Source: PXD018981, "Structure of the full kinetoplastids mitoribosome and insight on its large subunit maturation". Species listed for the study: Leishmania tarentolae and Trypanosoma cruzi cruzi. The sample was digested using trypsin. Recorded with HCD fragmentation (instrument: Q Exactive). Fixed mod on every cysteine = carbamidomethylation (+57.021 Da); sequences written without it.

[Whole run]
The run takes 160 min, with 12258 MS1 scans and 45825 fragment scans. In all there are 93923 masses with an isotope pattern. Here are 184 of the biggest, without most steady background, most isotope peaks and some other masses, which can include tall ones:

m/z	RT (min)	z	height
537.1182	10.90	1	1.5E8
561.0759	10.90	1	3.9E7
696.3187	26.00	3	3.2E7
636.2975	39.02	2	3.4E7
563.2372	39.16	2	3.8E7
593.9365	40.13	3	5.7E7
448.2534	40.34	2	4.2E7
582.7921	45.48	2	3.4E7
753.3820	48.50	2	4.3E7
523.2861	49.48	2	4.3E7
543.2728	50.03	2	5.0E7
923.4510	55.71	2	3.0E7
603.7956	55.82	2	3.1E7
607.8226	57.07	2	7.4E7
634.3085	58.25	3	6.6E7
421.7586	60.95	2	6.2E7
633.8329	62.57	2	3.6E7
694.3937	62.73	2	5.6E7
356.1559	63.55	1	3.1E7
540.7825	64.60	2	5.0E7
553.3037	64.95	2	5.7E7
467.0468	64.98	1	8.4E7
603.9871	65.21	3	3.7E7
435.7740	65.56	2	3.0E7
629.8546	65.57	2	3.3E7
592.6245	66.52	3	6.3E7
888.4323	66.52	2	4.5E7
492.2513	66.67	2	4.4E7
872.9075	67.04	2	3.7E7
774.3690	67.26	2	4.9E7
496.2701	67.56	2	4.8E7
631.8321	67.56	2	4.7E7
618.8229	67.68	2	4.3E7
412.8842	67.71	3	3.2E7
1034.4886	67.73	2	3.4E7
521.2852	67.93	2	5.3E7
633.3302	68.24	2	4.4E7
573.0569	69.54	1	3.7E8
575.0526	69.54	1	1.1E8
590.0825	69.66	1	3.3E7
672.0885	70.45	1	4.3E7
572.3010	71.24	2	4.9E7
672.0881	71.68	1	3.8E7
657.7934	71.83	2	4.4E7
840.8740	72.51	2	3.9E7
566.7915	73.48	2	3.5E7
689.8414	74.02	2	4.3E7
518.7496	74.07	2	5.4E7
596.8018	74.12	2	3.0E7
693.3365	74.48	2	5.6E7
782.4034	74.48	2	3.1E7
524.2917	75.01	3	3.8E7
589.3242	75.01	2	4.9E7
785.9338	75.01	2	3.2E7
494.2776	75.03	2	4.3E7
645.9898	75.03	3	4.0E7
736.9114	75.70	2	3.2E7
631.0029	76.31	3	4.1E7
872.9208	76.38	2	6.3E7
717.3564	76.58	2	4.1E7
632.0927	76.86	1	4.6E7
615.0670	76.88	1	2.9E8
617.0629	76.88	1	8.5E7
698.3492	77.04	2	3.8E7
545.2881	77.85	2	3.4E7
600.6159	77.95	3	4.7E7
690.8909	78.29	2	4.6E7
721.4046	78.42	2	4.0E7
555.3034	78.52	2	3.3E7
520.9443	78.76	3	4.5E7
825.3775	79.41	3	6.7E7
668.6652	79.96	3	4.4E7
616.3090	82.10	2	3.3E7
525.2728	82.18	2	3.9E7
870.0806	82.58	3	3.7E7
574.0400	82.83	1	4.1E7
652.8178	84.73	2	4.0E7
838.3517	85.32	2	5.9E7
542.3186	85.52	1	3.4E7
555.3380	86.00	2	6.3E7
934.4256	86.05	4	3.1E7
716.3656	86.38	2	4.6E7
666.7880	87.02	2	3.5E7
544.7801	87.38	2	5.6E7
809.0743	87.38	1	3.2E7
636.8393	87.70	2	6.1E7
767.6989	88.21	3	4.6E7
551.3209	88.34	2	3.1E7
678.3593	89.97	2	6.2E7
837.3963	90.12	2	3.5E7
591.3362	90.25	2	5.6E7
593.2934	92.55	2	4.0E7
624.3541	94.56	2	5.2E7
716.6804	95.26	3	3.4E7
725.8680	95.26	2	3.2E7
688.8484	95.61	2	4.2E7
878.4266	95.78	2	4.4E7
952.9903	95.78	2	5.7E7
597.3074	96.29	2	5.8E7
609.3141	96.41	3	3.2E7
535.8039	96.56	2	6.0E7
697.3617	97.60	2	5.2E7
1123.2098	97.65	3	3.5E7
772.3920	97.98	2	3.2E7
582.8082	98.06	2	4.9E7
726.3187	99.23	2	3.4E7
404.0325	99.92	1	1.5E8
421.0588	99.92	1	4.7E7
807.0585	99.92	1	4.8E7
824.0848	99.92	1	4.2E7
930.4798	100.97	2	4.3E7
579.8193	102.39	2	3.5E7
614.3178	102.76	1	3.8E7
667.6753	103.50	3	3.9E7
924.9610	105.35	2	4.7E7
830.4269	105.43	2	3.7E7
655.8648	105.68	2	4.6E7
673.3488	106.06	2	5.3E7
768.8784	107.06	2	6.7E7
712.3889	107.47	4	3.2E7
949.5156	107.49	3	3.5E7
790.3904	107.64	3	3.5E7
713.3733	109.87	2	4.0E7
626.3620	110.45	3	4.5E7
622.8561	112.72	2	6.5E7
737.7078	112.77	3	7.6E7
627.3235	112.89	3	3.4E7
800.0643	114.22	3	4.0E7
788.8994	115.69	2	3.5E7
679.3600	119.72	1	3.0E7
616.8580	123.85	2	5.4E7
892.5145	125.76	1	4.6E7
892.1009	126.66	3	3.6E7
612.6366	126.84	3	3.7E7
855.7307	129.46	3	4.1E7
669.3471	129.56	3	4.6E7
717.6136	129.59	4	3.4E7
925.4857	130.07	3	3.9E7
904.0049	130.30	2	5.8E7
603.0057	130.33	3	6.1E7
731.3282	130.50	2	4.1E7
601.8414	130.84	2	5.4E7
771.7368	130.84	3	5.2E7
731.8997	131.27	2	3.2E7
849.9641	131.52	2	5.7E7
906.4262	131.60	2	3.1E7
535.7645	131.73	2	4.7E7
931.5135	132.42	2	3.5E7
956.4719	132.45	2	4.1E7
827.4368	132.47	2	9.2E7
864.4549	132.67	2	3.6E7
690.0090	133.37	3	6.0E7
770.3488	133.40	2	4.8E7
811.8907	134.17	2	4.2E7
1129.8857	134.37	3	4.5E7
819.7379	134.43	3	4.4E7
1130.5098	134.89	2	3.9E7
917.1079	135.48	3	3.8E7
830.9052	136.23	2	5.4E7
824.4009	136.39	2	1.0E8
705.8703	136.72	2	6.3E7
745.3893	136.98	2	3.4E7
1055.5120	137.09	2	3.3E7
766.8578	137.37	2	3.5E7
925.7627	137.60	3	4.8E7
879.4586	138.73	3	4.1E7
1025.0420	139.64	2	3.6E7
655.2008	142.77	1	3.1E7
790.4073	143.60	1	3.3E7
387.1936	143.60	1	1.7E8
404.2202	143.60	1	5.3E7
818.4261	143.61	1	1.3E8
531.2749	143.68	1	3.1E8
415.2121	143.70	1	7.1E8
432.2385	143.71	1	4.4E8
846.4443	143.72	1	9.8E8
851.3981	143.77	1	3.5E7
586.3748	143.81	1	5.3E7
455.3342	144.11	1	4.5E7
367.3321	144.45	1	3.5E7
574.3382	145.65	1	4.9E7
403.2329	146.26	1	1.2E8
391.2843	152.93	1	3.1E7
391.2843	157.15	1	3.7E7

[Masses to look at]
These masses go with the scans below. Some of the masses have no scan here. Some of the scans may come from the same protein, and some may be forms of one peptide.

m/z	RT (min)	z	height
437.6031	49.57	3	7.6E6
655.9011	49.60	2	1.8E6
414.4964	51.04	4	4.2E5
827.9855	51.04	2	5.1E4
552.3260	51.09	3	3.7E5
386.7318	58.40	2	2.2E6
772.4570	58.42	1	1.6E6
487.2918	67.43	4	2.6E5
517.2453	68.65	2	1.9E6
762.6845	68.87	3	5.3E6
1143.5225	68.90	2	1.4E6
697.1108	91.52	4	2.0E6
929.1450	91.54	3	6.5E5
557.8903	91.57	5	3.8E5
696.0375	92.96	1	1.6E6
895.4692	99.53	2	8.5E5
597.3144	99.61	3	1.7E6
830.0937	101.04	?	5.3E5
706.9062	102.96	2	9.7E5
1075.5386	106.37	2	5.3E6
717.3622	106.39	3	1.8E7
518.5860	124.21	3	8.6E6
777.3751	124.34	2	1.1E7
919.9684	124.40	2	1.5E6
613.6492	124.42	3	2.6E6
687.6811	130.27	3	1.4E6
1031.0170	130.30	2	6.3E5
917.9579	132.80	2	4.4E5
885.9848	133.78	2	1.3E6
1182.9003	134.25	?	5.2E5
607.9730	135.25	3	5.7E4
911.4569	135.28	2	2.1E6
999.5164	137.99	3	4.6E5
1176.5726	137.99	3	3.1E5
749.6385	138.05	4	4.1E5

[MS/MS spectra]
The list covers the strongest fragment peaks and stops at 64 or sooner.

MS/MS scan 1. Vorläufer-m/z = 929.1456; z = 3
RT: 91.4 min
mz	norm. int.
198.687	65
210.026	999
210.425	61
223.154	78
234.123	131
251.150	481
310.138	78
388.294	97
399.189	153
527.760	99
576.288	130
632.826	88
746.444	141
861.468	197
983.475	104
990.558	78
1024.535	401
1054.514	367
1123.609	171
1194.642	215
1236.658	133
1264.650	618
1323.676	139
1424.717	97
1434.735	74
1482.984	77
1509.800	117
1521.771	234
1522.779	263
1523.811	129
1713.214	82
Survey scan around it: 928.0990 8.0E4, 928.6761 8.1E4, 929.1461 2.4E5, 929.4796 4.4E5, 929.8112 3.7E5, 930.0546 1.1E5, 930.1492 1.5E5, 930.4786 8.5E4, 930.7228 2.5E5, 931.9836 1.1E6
Suggested sequence: LHTAGRTDMAPLPTEAVYDTEQLKK
Estimated confidence: secure
Also possible: none
Source protein: pyruvate dehydrogenase (acetyl-transferring) (LtaPh_1813400, A0A640KF87)
Fragment annotation: y3 at 388.294, y6 at 746.444, y7 at 861.468, y8 at 1024.535, y9 at 1123.609, y10 at 1194.642, y11 at 1323.676, y12 at 1424.717, y13 at 1521.771, b2 at 251.150, b9 at 983.475, b10 at 1054.514, b10^2 at 527.760, b11^2 at 576.288, b12 at 1264.650, b12^2 at 632.826, a2 at 223.154, a12 at 1236.658, int(PTEA) at 399.189, y13 isotope at 1522.779

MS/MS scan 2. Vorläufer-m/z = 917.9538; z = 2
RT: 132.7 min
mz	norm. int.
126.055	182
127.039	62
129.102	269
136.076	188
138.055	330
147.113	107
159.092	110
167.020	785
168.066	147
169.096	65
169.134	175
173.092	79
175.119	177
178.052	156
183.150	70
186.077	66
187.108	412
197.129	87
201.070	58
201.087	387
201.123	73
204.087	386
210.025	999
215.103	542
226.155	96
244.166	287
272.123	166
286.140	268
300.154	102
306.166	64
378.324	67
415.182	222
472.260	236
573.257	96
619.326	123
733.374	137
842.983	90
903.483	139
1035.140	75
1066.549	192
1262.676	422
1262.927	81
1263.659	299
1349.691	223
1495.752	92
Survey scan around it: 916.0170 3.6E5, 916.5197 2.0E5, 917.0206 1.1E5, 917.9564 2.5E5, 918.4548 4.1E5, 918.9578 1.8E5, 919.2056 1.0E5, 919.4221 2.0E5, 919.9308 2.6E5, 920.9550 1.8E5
Suggested sequence: DVAEASPVYGLNFPMPK
Estimated confidence: secure
Also possible: none
Source protein: 40S ribosomal protein S26 (LtaPh_3032300, A0A640KN78)
Fragment annotation: y1 at 147.113, y2 at 244.166, y4 at 472.260, y5 at 619.326, y6 at 733.374, y8 at 903.483, y9 at 1066.549, y11 at 1262.676, y12 at 1349.691, b2 at 215.103, b3 at 286.140, b4 at 415.182, b6 at 573.257, y1-18 at 129.102, y2-18 at 226.155, a2 at 187.108, int(AEA) at 272.123, int(VAE) at 300.154, immonium Y at 136.076

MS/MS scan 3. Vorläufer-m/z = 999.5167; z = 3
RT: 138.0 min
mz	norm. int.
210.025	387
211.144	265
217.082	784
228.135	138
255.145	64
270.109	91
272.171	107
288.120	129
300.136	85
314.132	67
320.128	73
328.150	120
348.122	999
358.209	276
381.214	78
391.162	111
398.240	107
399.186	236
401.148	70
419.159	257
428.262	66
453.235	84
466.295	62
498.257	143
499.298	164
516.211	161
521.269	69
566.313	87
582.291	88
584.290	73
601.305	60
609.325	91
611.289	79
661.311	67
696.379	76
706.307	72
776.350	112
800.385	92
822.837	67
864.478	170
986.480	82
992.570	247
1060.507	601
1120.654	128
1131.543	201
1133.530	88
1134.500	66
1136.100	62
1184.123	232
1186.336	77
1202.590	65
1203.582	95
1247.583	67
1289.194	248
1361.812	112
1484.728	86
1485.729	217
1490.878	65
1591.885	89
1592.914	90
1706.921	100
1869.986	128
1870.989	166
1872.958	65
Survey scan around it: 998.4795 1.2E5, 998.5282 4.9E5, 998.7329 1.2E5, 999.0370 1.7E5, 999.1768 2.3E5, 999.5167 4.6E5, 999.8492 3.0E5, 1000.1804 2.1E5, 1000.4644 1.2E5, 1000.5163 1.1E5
Suggested sequence: TDMAPLPTEAVYDTEQLKKNLALMFR selected as M+1
Estimated confidence: secure
Also possible: none
Source protein: pyruvate dehydrogenase (acetyl-transferring) (LtaPh_1813400, A0A640KF87)
Fragment annotation: y3 at 453.235, y4 at 566.313, y7 at 864.478, y8 at 992.570, y9 at 1120.654, y11 at 1361.812, y13 at 1591.885, y14 at 1706.921, y15 at 1869.986, y20^2 at 1184.123, y22^2 at 1289.194, b2 at 217.082, b3 at 348.122, b4 at 419.159, b5 at 516.211, b4-18 at 401.148, b6-18 at 611.289, a3 at 320.128, a4 at 391.162, int(PL) at 211.144, int(NL) at 228.135, int(MAP) at 300.136, int(PTE) at 328.150, int(PTEA) at 399.186, int(PTEAV) at 498.257, int(PLPTEA) at 609.325, y15 isotope at 1870.989

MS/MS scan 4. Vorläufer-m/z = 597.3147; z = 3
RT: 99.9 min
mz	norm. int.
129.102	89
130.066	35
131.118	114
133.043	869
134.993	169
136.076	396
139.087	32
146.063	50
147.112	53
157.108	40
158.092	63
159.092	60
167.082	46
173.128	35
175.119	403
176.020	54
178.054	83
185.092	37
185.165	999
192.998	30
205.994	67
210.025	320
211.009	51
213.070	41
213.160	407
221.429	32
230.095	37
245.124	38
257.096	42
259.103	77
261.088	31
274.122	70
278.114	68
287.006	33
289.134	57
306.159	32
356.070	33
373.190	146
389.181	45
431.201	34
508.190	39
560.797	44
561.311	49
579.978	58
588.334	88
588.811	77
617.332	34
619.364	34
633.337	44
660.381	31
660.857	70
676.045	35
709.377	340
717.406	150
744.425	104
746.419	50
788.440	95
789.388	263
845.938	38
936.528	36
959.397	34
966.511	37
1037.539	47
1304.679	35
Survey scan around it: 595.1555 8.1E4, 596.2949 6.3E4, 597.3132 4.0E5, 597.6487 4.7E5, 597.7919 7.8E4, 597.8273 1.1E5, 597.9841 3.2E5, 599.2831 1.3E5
Suggested sequence: VLCPSLSERESLIMR
Estimated confidence: secure
Also possible: none
Source protein: Uncharacterized protein (LtaPh_3028900, A0A640KMF6)
Fragment annotation: y1 at 175.119, y2 at 306.159, y5 at 619.364, y9^2 at 560.797, y10^2 at 617.332, y11^2 at 660.857, y12^2 at 709.377, y13^2 at 789.388, y14^2 at 845.938, b2 at 213.160, b3 at 373.190, y1-18 at 157.108, y1-17 at 158.092, y2-17 at 289.134, a2 at 185.165, int(PS-18) at 167.082, int(PS) at 185.092, int(LC) at 274.122, immonium C(cam) at 133.043
Likely interfering peptide: RAIYELWSR, charge 2, m/z 597.33; its peaks: y4 at 561.311, b5 at 633.337, b6 at 746.419, y7 at 966.511, y8 at 1037.539

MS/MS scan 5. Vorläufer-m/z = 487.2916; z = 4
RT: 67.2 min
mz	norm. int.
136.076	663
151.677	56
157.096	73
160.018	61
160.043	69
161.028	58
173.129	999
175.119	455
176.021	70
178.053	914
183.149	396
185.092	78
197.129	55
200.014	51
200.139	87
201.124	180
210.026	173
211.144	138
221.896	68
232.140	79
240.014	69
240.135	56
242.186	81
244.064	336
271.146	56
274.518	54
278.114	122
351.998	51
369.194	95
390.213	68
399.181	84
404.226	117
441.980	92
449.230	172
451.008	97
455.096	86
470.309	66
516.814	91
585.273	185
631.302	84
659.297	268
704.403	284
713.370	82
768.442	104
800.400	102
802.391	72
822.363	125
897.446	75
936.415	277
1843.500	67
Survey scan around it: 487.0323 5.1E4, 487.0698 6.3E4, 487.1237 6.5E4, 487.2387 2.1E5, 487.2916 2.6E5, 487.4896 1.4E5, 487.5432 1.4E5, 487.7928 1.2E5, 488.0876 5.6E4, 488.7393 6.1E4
Suggested sequence: TVPLKPQRPFKLHTAGR
Estimated confidence: probable
Also possible: none
Source protein: pyruvate dehydrogenase (acetyl-transferring) (LtaPh_1813400, A0A640KF87)
Fragment annotation: y1 at 175.119, y2 at 232.140, y4 at 404.226, y5^2 at 271.146, y12^2 at 704.403, b2 at 201.124, a2 at 173.129

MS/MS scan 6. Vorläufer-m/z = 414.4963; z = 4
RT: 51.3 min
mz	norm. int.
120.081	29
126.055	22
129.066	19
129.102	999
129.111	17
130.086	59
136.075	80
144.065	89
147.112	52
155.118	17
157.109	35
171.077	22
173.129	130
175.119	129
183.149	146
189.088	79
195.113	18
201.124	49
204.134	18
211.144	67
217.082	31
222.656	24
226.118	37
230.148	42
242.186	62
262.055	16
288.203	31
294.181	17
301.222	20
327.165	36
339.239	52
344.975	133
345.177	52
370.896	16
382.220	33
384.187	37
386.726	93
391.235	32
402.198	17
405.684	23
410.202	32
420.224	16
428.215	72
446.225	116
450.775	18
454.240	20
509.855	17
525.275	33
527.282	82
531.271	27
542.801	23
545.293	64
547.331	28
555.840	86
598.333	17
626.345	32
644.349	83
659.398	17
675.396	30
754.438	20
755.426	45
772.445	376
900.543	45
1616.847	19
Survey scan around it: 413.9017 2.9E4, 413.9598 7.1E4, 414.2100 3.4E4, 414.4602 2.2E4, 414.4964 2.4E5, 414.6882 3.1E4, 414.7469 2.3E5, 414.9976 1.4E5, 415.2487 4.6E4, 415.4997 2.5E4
Suggested sequence: DTKTVPLKPQRPFK
Estimated confidence: secure
Also possible: none
Source protein: pyruvate dehydrogenase (acetyl-transferring) (LtaPh_1813400, A0A640KF87)
Fragment annotation: y1 at 147.112, y2 at 294.181, y3 at 391.235, y4 at 547.331, y5 at 675.396, y6 at 772.445, y6^2 at 386.726, y7 at 900.543, y7^2 at 450.775, y9^2 at 555.840, y9^3 at 370.896, b2 at 217.082, b3 at 345.177, b4 at 446.225, b5 at 545.293, b7 at 755.426, y1-18 at 129.102, y1-17 at 130.086, b3-18 at 327.165, b4-18 at 428.215, b5-18 at 527.282, a2 at 189.088, int(PLK) at 339.239, int(PQR) at 382.220, int(PQRPF) at 626.345, immonium F at 120.081

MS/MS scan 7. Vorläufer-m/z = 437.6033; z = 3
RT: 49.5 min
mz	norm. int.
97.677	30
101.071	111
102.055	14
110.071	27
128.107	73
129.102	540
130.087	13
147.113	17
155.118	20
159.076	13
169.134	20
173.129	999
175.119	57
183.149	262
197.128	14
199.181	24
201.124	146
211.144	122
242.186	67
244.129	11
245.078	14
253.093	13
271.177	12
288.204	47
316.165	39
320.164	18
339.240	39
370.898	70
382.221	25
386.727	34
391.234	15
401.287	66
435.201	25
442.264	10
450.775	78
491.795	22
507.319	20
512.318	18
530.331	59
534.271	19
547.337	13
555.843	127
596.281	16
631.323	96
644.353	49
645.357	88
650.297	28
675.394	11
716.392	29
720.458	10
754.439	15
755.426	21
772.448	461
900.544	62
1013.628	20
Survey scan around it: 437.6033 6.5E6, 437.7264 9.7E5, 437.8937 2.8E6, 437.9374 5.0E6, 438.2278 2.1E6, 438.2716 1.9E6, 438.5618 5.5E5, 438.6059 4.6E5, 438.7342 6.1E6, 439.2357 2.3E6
Compared with scan 6, this peptide measures about 344.17 Da lighter. Recurring here: that scan's y4, y5, y6, y6^2, y7, y7^2, y9^2 and y9^3. Shifted by that mass: scan 6's b5 to 201.124 (b2 here).
Suggested sequence: TVPLKPQRPFK
Estimated confidence: secure
Also possible: none
Source protein: pyruvate dehydrogenase (acetyl-transferring) (LtaPh_1813400, A0A640KF87)
Fragment annotation: y1 at 147.113, y3 at 391.234, y4 at 547.337, y5 at 675.394, y6 at 772.448, y6^2 at 386.727, y7 at 900.544, y7^2 at 450.775, y8 at 1013.628, y8^2 at 507.319, y9^2 at 555.843, y9^3 at 370.898, b2 at 201.124, y1-18 at 129.102, y1-17 at 130.087, y6-17 at 755.426, y7-17^2 at 442.264, a2 at 173.129, int(VP-28) at 169.134, int(PL-28) at 183.149, int(VP) at 197.128, int(PL) at 211.144, int(LK) at 242.186, int(PLK) at 339.240, int(PQR) at 382.221, int(PLKPQR) at 720.458, immonium Q at 101.071
Likely interfering peptide: GKHDSAADELLR, charge 3, m/z 437.89; its peaks: y1 at 175.119, y2 at 288.204, y3 at 401.287, y4 at 530.331, b6 at 596.281, y5 at 645.357, y6 at 716.392

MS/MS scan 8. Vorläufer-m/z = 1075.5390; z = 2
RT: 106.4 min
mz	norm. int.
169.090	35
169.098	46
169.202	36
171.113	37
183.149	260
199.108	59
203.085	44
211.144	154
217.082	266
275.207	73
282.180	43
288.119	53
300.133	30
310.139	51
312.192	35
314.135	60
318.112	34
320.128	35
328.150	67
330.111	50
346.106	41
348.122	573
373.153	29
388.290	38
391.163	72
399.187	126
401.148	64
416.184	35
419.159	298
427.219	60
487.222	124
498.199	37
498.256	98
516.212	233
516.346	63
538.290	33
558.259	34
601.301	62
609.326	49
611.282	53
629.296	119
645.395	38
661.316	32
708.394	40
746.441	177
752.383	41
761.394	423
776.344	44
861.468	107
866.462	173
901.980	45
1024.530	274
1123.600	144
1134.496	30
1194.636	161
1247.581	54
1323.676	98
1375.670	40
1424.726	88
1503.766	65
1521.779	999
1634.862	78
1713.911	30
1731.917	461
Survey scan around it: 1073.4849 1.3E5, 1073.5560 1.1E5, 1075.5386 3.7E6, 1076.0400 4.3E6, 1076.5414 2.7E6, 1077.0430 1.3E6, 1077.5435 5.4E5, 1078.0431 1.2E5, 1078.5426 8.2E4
Relative to scan 1, this peptide measures about 635.35 Da lighter. Recurring here: that scan's y6, y7, y8, y9, y10, y11, y12 and y13. Shifted by that mass: scan 1's b9 to 348.122 (b3 here), b10 to 419.159 (b4 here), b12 to 629.296 (b6 here).
Suggested sequence: TDMAPLPTEAVYDTEQLKK
Estimated confidence: secure
Also possible: none
Source protein: pyruvate dehydrogenase (acetyl-transferring) (LtaPh_1813400, A0A640KF87)
Fragment annotation: y2 at 275.207, y3 at 388.290, y4 at 516.346, y5 at 645.395, y6 at 746.441, y7 at 861.468, y8 at 1024.530, y9 at 1123.600, y10 at 1194.636, y11 at 1323.676, y12 at 1424.726, y13 at 1521.779, y13^2 at 761.394, y14 at 1634.862, y15 at 1731.917, y15^2 at 866.462, y16^2 at 901.980, b2 at 217.082, b3 at 348.122, b4 at 419.159, b5 at 516.212, b6 at 629.296, y13-18 at 1503.766, y13-18^2 at 752.383, y15-18 at 1713.911, b3-18 at 330.111, b4-18 at 401.148, b5-18 at 498.199, b6-18 at 611.282, a3 at 320.128, a4 at 391.163, a6 at 601.301, int(AP) at 169.098, int(AV) at 171.113, int(PL-28) at 183.149, int(PT) at 199.108, int(MA) at 203.085, int(PL) at 211.144, int(APL) at 282.180, int(PTE-18) at 310.139, int(LPT) at 312.192, int(DMA) at 318.112, int(PTE) at 328.150, int(PTEA) at 399.187, int(PTEAV) at 498.256, int(PLPTE) at 538.290, int(PLPTEA) at 609.326, int(PTEAVY) at 661.316

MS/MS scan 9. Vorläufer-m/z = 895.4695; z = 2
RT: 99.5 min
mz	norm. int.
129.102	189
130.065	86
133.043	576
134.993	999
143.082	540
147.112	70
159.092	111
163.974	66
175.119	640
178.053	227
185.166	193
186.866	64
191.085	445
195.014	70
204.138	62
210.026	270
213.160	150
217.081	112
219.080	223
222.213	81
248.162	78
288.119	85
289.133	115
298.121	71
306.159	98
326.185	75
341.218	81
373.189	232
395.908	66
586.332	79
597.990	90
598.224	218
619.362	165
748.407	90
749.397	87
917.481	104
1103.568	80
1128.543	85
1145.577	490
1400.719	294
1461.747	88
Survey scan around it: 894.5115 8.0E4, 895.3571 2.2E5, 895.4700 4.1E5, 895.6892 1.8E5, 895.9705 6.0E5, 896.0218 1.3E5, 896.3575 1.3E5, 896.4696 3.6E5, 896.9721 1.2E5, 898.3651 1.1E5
The same neutral mass as scan 4, at another charge and at about the same time. The peaks in common include that scan's b2, b3, y1, y2 and y5.
Suggested sequence: VLCPSLSERESLIMR
Estimated confidence: probable
Also possible: none
Source protein: Uncharacterized protein (LtaPh_3028900, A0A640KMF6)
Fragment annotation: y1 at 175.119, y2 at 306.159, y5 at 619.362, y6 at 748.407, b2 at 213.160, b3 at 373.189, y2-17 at 289.133, y12-17 at 1400.719, a2 at 185.166, immonium C(cam) at 133.043

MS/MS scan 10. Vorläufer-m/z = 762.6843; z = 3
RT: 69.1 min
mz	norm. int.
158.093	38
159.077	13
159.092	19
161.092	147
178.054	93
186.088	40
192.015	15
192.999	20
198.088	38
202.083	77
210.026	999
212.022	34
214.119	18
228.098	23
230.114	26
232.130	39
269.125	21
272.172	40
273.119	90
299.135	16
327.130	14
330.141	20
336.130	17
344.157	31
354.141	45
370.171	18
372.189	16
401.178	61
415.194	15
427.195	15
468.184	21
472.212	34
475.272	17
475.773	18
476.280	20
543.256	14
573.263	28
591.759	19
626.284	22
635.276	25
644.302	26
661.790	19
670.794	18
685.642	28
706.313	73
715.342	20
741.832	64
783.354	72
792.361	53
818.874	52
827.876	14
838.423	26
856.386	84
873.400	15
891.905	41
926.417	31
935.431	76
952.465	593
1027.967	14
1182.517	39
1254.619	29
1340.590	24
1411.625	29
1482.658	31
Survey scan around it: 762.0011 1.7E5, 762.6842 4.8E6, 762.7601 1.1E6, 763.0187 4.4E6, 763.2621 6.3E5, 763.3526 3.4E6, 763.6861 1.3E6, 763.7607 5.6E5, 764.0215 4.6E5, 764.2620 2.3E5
Suggested sequence: DTHNDTNREVSAAATAGASNAAAA
Estimated confidence: secure
Also possible: none
Source protein: Uncharacterized protein (LtaPh_3028900, A0A640KMF6)
Fragment annotation: y2 at 161.092, y3 at 232.130, b3 at 354.141, b4 at 468.184, b10 at 1182.517, b10^2 at 591.759, b11^2 at 635.276, b12 at 1340.590, b12^2 at 670.794, b13 at 1411.625, b13^2 at 706.313, b14 at 1482.658, b14^2 at 741.832, b15^2 at 792.361, b16^2 at 827.876, b17^2 at 856.386, b18^2 at 891.905, b21^2 at 1027.967, y3-18 at 214.119, b3-18 at 336.130, b12-18^2 at 661.790, b15-18^2 at 783.354, b16-18^2 at 818.874, b19-18^2 at 926.417, int(SAA) at 230.114, int(ASN) at 273.119, int(GASN) at 330.141, int(ASNA) at 344.157

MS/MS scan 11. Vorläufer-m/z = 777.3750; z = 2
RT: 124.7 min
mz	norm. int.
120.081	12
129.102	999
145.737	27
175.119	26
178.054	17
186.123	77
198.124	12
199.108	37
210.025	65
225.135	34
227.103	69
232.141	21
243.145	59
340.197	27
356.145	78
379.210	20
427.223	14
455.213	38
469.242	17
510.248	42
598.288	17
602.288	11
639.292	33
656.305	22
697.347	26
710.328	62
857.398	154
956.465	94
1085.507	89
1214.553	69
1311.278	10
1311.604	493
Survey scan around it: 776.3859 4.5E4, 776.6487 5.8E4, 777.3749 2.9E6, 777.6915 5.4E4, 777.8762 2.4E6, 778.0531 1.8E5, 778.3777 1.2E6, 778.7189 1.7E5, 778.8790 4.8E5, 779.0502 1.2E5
Suggested sequence: GGKPEEVFAEMFGR
Estimated confidence: secure
Also possible: none
Source protein: pyruvate dehydrogenase (acetyl-transferring) (LtaPh_1813400, A0A640KF87)
Fragment annotation: y1 at 175.119, y2 at 232.141, y3 at 379.210, y4 at 510.248, y5 at 639.292, y6 at 710.328, y7 at 857.398, y8 at 956.465, y9 at 1085.507, y10 at 1214.553, y11 at 1311.604, y11^2 at 656.305, b3 at 243.145, b4 at 340.197, b5 at 469.242, b6 at 598.288, b7 at 697.347, b3-18 at 225.135, int(GK) at 186.123, int(PE-28) at 199.108, int(PE) at 227.103, int(PEE) at 356.145, int(PEEV) at 455.213, immonium F at 120.081

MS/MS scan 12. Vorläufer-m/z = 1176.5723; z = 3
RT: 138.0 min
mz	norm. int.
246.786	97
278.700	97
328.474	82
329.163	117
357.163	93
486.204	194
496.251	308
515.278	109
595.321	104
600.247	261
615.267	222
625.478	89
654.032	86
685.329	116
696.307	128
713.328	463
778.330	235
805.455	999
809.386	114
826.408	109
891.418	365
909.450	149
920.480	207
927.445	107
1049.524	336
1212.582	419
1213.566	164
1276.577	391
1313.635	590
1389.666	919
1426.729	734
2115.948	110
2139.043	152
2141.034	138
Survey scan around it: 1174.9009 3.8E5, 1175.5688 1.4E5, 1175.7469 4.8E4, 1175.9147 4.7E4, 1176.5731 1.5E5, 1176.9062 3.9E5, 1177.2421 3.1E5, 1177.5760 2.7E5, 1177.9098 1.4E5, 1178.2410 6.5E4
Suggested sequence: GFCHLYIGQEAIPAGMENILTYEDPIVTGYR
Estimated confidence: probable
Also possible: none
Source protein: pyruvate dehydrogenase (acetyl-transferring) (LtaPh_1813400, A0A640KF87)
Fragment annotation: y4 at 496.251, y5 at 595.321, y7 at 805.455, y8 at 920.480, y9 at 1049.524, y10 at 1212.582, y11 at 1313.635, y12 at 1426.729, y19 at 2139.043, b5 at 615.267, b6 at 778.330, b7 at 891.418, b11 at 1276.577, b12 at 1389.666, int(PAGME) at 486.204, int(PAGMEN) at 600.247

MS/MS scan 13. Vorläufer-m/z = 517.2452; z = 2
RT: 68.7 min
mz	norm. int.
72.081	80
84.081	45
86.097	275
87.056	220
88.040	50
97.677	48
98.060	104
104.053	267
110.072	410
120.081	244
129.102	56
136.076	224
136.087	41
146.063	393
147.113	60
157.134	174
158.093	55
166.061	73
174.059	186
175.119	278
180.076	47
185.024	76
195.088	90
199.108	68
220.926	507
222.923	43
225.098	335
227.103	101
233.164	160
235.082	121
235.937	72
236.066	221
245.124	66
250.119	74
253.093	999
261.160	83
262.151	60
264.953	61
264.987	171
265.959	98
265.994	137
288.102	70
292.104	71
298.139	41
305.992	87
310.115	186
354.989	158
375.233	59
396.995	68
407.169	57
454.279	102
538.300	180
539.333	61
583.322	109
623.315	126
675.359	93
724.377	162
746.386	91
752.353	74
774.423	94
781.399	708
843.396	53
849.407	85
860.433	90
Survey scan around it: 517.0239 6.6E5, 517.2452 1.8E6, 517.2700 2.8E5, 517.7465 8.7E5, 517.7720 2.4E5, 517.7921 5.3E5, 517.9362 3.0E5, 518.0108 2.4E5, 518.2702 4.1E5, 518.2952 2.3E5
Suggested sequence: DHGWYISR
Estimated confidence: secure
Also possible: none
Source protein: pyruvate dehydrogenase (acetyl-transferring) (LtaPh_1813400, A0A640KF87)
Fragment annotation: y1 at 175.119, y2 at 262.151, y3 at 375.233, y4 at 538.300, y5 at 724.377, y6 at 781.399, b2 at 253.093, b3 at 310.115, y1-17 at 158.093, y2-17 at 245.124, b2-18 at 235.082, b3-18 at 292.104, a1 at 88.040, a2 at 225.098, int(HG) at 195.088, int(GWY) at 407.169, immonium L/I at 86.097, immonium H at 110.072, immonium Y at 136.076

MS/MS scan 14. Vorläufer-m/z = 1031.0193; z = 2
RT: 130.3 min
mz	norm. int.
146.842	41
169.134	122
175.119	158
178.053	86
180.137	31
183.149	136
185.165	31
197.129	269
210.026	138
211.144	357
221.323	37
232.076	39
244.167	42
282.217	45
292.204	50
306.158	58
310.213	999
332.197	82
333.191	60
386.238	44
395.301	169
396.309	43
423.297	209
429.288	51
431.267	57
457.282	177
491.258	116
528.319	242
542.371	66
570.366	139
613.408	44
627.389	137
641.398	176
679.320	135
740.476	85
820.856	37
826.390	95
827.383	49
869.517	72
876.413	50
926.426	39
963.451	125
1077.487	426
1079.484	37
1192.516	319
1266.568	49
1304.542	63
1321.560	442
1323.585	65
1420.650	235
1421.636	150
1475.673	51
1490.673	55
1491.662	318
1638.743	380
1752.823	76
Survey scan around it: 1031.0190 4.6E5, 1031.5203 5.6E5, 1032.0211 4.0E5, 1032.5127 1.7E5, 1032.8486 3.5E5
Suggested sequence: LPVIFAVEN[+0.9840]NHFGMGTSAR
Estimated confidence: probable
Also possible: LPVIFAVENN[+0.9840]HFGMGTSAR (outside chance)
Source protein: pyruvate dehydrogenase (acetyl-transferring) (LtaPh_1813400, A0A640KF87)
Fragment annotation for the first candidate: y1 at 175.119, y3 at 333.191, y5 at 491.258, y7 at 679.320, y8 at 826.390, y9 at 963.451, y10 at 1077.487, y11 at 1192.516, y12 at 1321.560, y14 at 1491.662, y15 at 1638.743, y16^2 at 876.413, b2 at 211.144, b3 at 310.213, b4 at 423.297, b5 at 570.366, b6 at 641.398, b7 at 740.476, b8 at 869.517, y12-17 at 1304.542, b3-18 at 292.204, a2 at 183.149, a3 at 282.217, a4 at 395.301, a5 at 542.371, a6 at 613.408, int(PV-28) at 169.134, int(PV) at 197.129, int(IFA) at 332.197, int(VIFA) at 431.267, int(PVIF) at 457.282, int(PVIFA) at 528.319, int(PVIFAV) at 627.389

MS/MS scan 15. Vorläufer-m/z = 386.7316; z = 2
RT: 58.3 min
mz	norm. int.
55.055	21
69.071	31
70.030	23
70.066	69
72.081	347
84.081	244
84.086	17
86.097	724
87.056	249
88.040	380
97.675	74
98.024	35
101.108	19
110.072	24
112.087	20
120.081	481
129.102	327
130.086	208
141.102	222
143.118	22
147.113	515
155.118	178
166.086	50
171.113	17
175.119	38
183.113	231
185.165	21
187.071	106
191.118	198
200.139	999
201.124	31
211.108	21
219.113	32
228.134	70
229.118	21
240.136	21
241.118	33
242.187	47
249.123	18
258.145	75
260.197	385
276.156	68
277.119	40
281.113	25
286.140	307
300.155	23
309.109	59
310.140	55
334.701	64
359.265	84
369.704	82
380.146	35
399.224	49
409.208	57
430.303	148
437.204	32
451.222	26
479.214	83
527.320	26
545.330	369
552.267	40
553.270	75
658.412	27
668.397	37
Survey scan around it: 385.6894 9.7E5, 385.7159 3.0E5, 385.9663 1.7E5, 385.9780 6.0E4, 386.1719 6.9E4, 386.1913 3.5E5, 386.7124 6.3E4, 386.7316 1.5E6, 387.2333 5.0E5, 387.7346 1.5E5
Suggested sequence: NIDAVLK
Estimated confidence: secure
Also possible: none
Source protein: Uncharacterized protein (LtaPh_3028900, A0A640KMF6)
Fragment annotation: y1 at 147.113, y2 at 260.197, y3 at 359.265, y4 at 430.303, y5 at 545.330, y6 at 658.412, b2 at 228.134, y1-18 at 129.102, y1-17 at 130.086, y2-18 at 242.187, y5-18 at 527.320, b2-17 at 211.108, a1 at 87.056, a2 at 200.139, int(AV-28) at 143.118, int(AV) at 171.113, int(DA) at 187.071, int(ID-28) at 201.124, int(ID) at 229.118, int(DAV) at 286.140, int(IDA) at 300.155, int(IDAV) at 399.224, immonium V at 72.081, immonium K-17 at 84.081, immonium L/I at 86.097, immonium D at 88.040, immonium K at 101.108

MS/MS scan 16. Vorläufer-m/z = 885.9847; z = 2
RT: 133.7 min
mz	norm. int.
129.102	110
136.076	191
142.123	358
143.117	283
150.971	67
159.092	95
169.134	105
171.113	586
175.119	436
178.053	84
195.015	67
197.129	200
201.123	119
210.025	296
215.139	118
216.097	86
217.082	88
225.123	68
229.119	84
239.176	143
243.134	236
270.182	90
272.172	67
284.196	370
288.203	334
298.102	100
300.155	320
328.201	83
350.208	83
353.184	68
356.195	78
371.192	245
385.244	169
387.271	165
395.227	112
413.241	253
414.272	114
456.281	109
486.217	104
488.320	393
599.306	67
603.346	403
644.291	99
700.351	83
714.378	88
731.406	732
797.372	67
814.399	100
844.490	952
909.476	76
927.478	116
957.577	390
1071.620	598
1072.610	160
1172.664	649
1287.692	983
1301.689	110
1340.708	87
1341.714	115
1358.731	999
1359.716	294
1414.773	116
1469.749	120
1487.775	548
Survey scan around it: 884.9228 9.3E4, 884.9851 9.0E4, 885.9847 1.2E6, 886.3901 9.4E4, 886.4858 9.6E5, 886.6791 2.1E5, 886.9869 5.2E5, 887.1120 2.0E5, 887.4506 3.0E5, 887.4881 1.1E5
Suggested sequence: LGIEADTNLLQDTVLR
Estimated confidence: secure
Also possible: none
Source protein: Uncharacterized protein (LtaPh_3028900, A0A640KMF6)
Fragment annotation: y1 at 175.119, y2 at 288.203, y3 at 387.271, y4 at 488.320, y5 at 603.346, y6 at 731.406, y7 at 844.490, y8 at 957.577, y9 at 1071.620, y10 at 1172.664, y11 at 1287.692, y12 at 1358.731, y13 at 1487.775, b2 at 171.113, b3 at 284.196, b4 at 413.241, b6 at 599.306, b7 at 700.351, b8 at 814.399, b9 at 927.478, y6-17 at 714.378, y12-18 at 1340.708, y12-17 at 1341.714, y13-18 at 1469.749, b4-18 at 395.227, b8-17 at 797.372, b9-18 at 909.476, a2 at 143.117, a4 at 385.244, int(TV) at 201.123, int(IE-28) at 215.139, int(TN) at 216.097, int(DT) at 217.082, int(IE-18) at 225.123, int(IE) at 243.134, int(GIE) at 300.155, int(GIEA) at 371.192

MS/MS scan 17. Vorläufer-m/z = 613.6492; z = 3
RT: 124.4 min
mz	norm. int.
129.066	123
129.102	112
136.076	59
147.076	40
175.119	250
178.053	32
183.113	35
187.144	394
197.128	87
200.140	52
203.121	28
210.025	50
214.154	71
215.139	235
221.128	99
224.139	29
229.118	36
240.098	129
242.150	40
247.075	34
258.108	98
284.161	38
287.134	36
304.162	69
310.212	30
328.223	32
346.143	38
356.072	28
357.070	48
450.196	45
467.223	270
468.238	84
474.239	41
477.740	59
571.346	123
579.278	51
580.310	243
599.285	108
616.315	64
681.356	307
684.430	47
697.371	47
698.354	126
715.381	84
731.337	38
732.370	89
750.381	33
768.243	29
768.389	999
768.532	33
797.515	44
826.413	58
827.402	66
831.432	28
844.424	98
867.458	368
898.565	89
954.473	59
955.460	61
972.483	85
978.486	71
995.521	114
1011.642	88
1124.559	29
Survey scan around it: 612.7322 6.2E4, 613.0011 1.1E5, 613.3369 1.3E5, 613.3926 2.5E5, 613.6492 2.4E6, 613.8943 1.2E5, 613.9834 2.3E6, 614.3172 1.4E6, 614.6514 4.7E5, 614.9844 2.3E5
Suggested sequence: QLKDMVEQVSTLYER
Estimated confidence: secure
Also possible: none
Source protein: Uncharacterized protein (LtaPh_3028900, A0A640KMF6)
Fragment annotation: y1 at 175.119, y2 at 304.162, y3 at 467.223, y4 at 580.310, y5 at 681.356, y6 at 768.389, y7 at 867.458, y8 at 995.521, y9 at 1124.559, b2 at 242.150, b5 at 616.315, b6 at 715.381, b7 at 844.424, b8 at 972.483, y2-17 at 287.134, y3-17 at 450.196, y6-18 at 750.381, y8-17 at 978.486, b2-18 at 224.139, b5-17 at 599.285, b6-18 at 697.371, b6-17 at 698.354, b7-18 at 826.413, b7-17 at 827.402, b8-18 at 954.473, b8-17 at 955.460, b8-18^2 at 477.740, a2 at 214.154, int(VE) at 229.118, int(EQ-18) at 240.098, int(DM) at 247.075, int(EQ) at 258.108, int(DMV) at 346.143, int(KDMV) at 474.239, immonium Y at 136.076
Likely interfering peptide: TIITLLPVVEK, charge 2, m/z 613.39; its peaks: b2 at 215.139, b3 at 328.223, y5 at 571.346, y6 at 684.430, y7 at 797.515, y8 at 898.565, y9 at 1011.642

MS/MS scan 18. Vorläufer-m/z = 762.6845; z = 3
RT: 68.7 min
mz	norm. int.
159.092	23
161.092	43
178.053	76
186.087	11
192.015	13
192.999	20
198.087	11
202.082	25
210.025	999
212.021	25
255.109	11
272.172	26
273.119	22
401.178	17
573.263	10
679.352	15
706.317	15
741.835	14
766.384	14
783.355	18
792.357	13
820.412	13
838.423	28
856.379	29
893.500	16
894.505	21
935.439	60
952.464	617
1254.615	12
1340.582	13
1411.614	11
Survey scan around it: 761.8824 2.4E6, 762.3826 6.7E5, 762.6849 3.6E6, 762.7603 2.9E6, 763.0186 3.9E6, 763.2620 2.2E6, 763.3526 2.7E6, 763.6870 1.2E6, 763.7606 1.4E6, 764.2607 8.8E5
Same precursor as scan 10 and at about the same time. Shared peaks include that scan's b12, b13, b13^2, b14^2, b15^2, b17^2 and y2.
Suggested sequence: DTHNDTNREVSAAATAGASNAAAA
Estimated confidence: probable
Also possible: none
Source protein: Uncharacterized protein (LtaPh_3028900, A0A640KMF6)
Fragment annotation: y2 at 161.092, b12 at 1340.582, b13 at 1411.614, b13^2 at 706.317, b14^2 at 741.835, b15^2 at 792.357, b17^2 at 856.379, b15-18^2 at 783.355

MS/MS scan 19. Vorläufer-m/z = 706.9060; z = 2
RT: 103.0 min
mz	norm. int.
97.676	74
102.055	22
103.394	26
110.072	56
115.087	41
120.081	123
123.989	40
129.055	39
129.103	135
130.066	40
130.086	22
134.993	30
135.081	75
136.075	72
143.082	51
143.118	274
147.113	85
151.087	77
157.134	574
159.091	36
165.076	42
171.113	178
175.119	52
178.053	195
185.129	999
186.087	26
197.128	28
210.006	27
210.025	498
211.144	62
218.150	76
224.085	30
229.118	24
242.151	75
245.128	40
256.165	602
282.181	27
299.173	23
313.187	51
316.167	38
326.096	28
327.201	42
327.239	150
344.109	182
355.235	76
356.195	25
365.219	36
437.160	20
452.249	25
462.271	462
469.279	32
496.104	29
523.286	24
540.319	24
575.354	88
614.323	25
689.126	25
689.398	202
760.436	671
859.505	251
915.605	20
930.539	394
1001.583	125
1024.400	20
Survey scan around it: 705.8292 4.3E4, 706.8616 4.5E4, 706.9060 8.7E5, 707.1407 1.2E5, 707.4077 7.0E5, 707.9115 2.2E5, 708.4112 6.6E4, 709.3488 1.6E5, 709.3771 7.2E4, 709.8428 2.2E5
Suggested sequence: none found

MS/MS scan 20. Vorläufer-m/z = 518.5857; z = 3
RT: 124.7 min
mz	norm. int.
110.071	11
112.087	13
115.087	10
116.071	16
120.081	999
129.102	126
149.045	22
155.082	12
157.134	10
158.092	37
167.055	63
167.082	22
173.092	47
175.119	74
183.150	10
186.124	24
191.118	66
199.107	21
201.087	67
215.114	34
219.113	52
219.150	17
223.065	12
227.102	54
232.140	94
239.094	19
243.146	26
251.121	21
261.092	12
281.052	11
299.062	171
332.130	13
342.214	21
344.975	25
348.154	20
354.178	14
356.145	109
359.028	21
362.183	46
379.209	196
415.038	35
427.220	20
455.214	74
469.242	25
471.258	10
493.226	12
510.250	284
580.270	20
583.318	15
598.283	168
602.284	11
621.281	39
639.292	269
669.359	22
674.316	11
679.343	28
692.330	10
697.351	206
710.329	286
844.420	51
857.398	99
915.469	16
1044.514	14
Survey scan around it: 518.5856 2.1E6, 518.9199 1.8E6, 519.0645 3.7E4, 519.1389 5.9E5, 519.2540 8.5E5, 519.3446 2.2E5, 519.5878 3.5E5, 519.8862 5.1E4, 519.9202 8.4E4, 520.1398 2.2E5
The same neutral mass as scan 11, at another charge and at about the same time. The peaks in common include scan 11's b7, y1, y2, y3, y4, y5, y6 and y7.
Suggested sequence: GGKPEEVFAEMFGR
Estimated confidence: secure
Also possible: none
Source protein: pyruvate dehydrogenase (acetyl-transferring) (LtaPh_1813400, A0A640KF87)
Fragment annotation: y1 at 175.119, y2 at 232.140, y3 at 379.209, y4 at 510.250, y5 at 639.292, y6 at 710.329, y7 at 857.398, b3 at 243.146, b5 at 469.242, b6 at 598.283, b7 at 697.351, b8 at 844.420, y1-17 at 158.092, y2-17 at 215.114, y3-17 at 362.183, y4-17 at 493.226, y5-18 at 621.281, b6-18 at 580.270, b7-18 at 679.343, a7 at 669.359, int(AE-28) at 173.092, int(GK) at 186.124, int(FA-28) at 191.118, int(PE-28) at 199.107, int(AE) at 201.087, int(FA) at 219.113, int(PE) at 227.102, int(EM) at 261.092, int(AEM) at 332.130, int(FAE) at 348.154, int(PEE) at 356.145, int(PEEV) at 455.214, int(PEEVF) at 602.284, immonium R-17 at 112.087, immonium F at 120.081

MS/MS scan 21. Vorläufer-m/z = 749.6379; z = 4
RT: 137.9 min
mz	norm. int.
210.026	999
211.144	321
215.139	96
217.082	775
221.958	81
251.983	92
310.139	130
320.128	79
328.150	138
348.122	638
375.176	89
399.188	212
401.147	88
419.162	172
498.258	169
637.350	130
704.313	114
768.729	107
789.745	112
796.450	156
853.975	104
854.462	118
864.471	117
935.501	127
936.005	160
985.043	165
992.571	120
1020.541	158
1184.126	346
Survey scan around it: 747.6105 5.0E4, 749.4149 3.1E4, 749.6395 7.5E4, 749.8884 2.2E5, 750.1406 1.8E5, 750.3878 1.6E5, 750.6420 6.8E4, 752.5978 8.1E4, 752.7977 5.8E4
Relative to scan 8, this peptide measures about 845.46 Da heavier. Shared peaks include scan 8's b2, b3 and b4. Shifted by that mass, divided by the ion's charge: that scan's y13^2 to 1184.126 (y20^2 here).
Suggested sequence: TDMAPLPTEAVYDTEQLKKNLALMFR
Estimated confidence: probable
Also possible: none
Source protein: pyruvate dehydrogenase (acetyl-transferring) (LtaPh_1813400, A0A640KF87)
Fragment annotation: y5 at 637.350, y7 at 864.471, y8 at 992.571, y13^2 at 796.450, y14^2 at 853.975, y15^2 at 935.501, y16^2 at 985.043, y17^2 at 1020.541, y20^2 at 1184.126, y20^3 at 789.745, b2 at 217.082, b3 at 348.122, b4 at 419.162, b4-18 at 401.147, a3 at 320.128, int(PL) at 211.144, int(PTE-18) at 310.139, int(PTE) at 328.150, int(PTEA) at 399.188, int(PTEAV) at 498.258, y15^2 isotope at 936.005

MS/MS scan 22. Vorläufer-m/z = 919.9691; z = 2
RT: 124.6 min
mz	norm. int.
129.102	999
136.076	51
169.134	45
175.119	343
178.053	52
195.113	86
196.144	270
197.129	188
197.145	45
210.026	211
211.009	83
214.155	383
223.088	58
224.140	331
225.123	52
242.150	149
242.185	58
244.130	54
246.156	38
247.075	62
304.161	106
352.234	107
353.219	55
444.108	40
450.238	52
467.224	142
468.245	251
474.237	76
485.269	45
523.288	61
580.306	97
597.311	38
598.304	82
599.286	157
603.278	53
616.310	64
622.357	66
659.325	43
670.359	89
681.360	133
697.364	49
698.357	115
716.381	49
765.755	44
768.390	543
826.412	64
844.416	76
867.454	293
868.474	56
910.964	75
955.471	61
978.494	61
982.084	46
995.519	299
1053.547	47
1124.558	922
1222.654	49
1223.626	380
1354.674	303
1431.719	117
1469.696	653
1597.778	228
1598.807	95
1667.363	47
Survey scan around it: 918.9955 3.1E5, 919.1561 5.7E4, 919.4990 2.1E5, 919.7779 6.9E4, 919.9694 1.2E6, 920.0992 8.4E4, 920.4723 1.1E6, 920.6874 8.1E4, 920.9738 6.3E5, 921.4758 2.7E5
Same neutral mass as scan 17, at another charge and at about the same time. Recurring here: that scan's y2, y3, y4, y5, y6, y7, y8 and y9.
Suggested sequence: QLKDMVEQVSTLYER
Estimated confidence: secure
Also possible: none
Source protein: Uncharacterized protein (LtaPh_3028900, A0A640KMF6)
Fragment annotation: y1 at 175.119, y2 at 304.161, y3 at 467.224, y4 at 580.306, y5 at 681.360, y6 at 768.390, y7 at 867.454, y8 at 995.519, y9 at 1124.558, y10 at 1223.626, y11 at 1354.674, y12 at 1469.696, y13 at 1597.778, b2 at 242.150, b4 at 485.269, b5 at 616.310, b7 at 844.416, y8-17 at 978.494, b2-18 at 224.140, b2-17 at 225.123, b3-18 at 352.234, b3-17 at 353.219, b4-17 at 468.245, b5-18 at 598.304, b5-17 at 599.286, b6-18 at 697.364, b6-17 at 698.357, b7-18 at 826.412, b8-17 at 955.471, b9-18 at 1053.547, a2 at 214.155, p-18^2 at 910.964, int(LK) at 242.185, int(KD) at 244.130, int(DM) at 247.075, int(KDMV) at 474.237, immonium Y at 136.076

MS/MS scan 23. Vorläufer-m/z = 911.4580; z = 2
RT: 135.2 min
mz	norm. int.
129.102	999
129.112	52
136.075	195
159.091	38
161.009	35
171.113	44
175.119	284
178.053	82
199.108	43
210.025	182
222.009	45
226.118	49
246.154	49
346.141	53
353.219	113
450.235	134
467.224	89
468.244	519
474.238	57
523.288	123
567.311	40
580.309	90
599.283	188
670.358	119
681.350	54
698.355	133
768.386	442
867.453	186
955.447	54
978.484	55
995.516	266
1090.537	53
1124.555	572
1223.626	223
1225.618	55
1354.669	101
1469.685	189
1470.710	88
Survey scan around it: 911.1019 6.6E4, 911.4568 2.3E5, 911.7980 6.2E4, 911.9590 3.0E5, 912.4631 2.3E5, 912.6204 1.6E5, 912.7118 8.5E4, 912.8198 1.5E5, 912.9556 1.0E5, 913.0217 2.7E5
Relative to scan 22, the neutral mass is about 17.02 Da lighter. Recurring here: scan 22's y5, y6, y7, y8, y9, y10, y11 and y12. Shifted by that mass: scan 22's b4 to 468.244, b5 to 599.283.
Suggested sequence: [-17.0265]-QLKDMVEQVSTLYER
Estimated confidence: secure
Also possible: none
Source protein: Uncharacterized protein (LtaPh_3028900, A0A640KMF6)
Fragment annotation: y1 at 175.119, y3 at 467.224, y4 at 580.309, y5 at 681.350, y6 at 768.386, y7 at 867.453, y8 at 995.516, y9 at 1124.555, y10 at 1223.626, y11 at 1354.669, y12 at 1469.685, b3 at 353.219, b4 at 468.244, b5 at 599.283, b6 at 698.355, b8 at 955.447, y8-17 at 978.484, b4-18 at 450.235, a6 at 670.358, int(DMV) at 346.141, int(KDMV) at 474.238, immonium R at 129.112, immonium Y at 136.075

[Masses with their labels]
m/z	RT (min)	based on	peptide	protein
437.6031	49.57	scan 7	TVPLKPQRPFK	pyruvate dehydrogenase (acetyl-transferring) (A0A640KF87)
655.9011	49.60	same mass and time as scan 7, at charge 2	TVPLKPQRPFK	pyruvate dehydrogenase (acetyl-transferring) (A0A640KF87)
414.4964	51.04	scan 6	DTKTVPLKPQRPFK	pyruvate dehydrogenase (acetyl-transferring) (A0A640KF87)
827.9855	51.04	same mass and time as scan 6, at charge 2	DTKTVPLKPQRPFK	pyruvate dehydrogenase (acetyl-transferring) (A0A640KF87)
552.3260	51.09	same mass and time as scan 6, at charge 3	DTKTVPLKPQRPFK	pyruvate dehydrogenase (acetyl-transferring) (A0A640KF87)
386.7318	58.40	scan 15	NIDAVLK	Uncharacterized protein (A0A640KMF6)
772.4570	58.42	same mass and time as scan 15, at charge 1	NIDAVLK	Uncharacterized protein (A0A640KMF6)
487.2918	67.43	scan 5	TVPLKPQRPFKLHTAGR	pyruvate dehydrogenase (acetyl-transferring) (A0A640KF87)
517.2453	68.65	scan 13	DHGWYISR	pyruvate dehydrogenase (acetyl-transferring) (A0A640KF87)
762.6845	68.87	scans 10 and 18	DTHNDTNREVSAAATAGASNAAAA	Uncharacterized protein (A0A640KMF6)
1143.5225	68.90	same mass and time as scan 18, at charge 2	DTHNDTNREVSAAATAGASNAAAA	Uncharacterized protein (A0A640KMF6)
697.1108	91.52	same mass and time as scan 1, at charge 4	LHTAGRTDMAPLPTEAVYDTEQLKK	pyruvate dehydrogenase (acetyl-transferring) (A0A640KF87)
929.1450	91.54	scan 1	LHTAGRTDMAPLPTEAVYDTEQLKK	pyruvate dehydrogenase (acetyl-transferring) (A0A640KF87)
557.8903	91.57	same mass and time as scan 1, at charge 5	LHTAGRTDMAPLPTEAVYDTEQLKK	pyruvate dehydrogenase (acetyl-transferring) (A0A640KF87)
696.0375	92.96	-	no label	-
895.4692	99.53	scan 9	VLCPSLSERESLIMR	Uncharacterized protein (A0A640KMF6)
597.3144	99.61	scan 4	VLCPSLSERESLIMR	Uncharacterized protein (A0A640KMF6)
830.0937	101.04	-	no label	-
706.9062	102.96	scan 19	no label	-
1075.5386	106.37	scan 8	TDMAPLPTEAVYDTEQLKK	pyruvate dehydrogenase (acetyl-transferring) (A0A640KF87)
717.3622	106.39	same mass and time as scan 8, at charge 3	TDMAPLPTEAVYDTEQLKK	pyruvate dehydrogenase (acetyl-transferring) (A0A640KF87)
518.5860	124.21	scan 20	GGKPEEVFAEMFGR	pyruvate dehydrogenase (acetyl-transferring) (A0A640KF87)
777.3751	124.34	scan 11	GGKPEEVFAEMFGR	pyruvate dehydrogenase (acetyl-transferring) (A0A640KF87)
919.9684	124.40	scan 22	QLKDMVEQVSTLYER	Uncharacterized protein (A0A640KMF6)
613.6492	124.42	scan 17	QLKDMVEQVSTLYER	Uncharacterized protein (A0A640KMF6)
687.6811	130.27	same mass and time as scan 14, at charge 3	LPVIFAVEN[+0.9840]NHFGMGTSAR (site uncertain)	pyruvate dehydrogenase (acetyl-transferring) (A0A640KF87)
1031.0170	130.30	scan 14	LPVIFAVEN[+0.9840]NHFGMGTSAR (site uncertain)	pyruvate dehydrogenase (acetyl-transferring) (A0A640KF87)
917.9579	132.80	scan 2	DVAEASPVYGLNFPMPK	40S ribosomal protein S26 (A0A640KN78)
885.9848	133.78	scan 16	LGIEADTNLLQDTVLR	Uncharacterized protein (A0A640KMF6)
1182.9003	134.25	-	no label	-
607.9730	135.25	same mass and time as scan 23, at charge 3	[-17.0265]-QLKDMVEQVSTLYER	Uncharacterized protein (A0A640KMF6)
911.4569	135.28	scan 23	[-17.0265]-QLKDMVEQVSTLYER	Uncharacterized protein (A0A640KMF6)
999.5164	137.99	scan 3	TDMAPLPTEAVYDTEQLKKNLALMFR selected as M+1	pyruvate dehydrogenase (acetyl-transferring) (A0A640KF87)
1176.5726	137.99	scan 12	GFCHLYIGQEAIPAGMENILTYEDPIVTGYR	pyruvate dehydrogenase (acetyl-transferring) (A0A640KF87)
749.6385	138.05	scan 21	TDMAPLPTEAVYDTEQLKKNLALMFR	pyruvate dehydrogenase (acetyl-transferring) (A0A640KF87)

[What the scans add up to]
- Scans 1, 3, 5, 6, 7, 8, 11, 12, 13, 14, 20 and 21: 10 peptides of pyruvate dehydrogenase (acetyl-transferring) (LtaPh_1813400, A0A640KF87). These scans cover residues 11-56, 75-127 and 207-225 of its 378 residues.
- Scans 4, 9, 10, 15, 16, 17, 18, 22 and 23: 5 peptides of Uncharacterized protein (LtaPh_3028900, A0A640KMF6). These scans cover residues 374-411 and 419-457 of its 457 residues.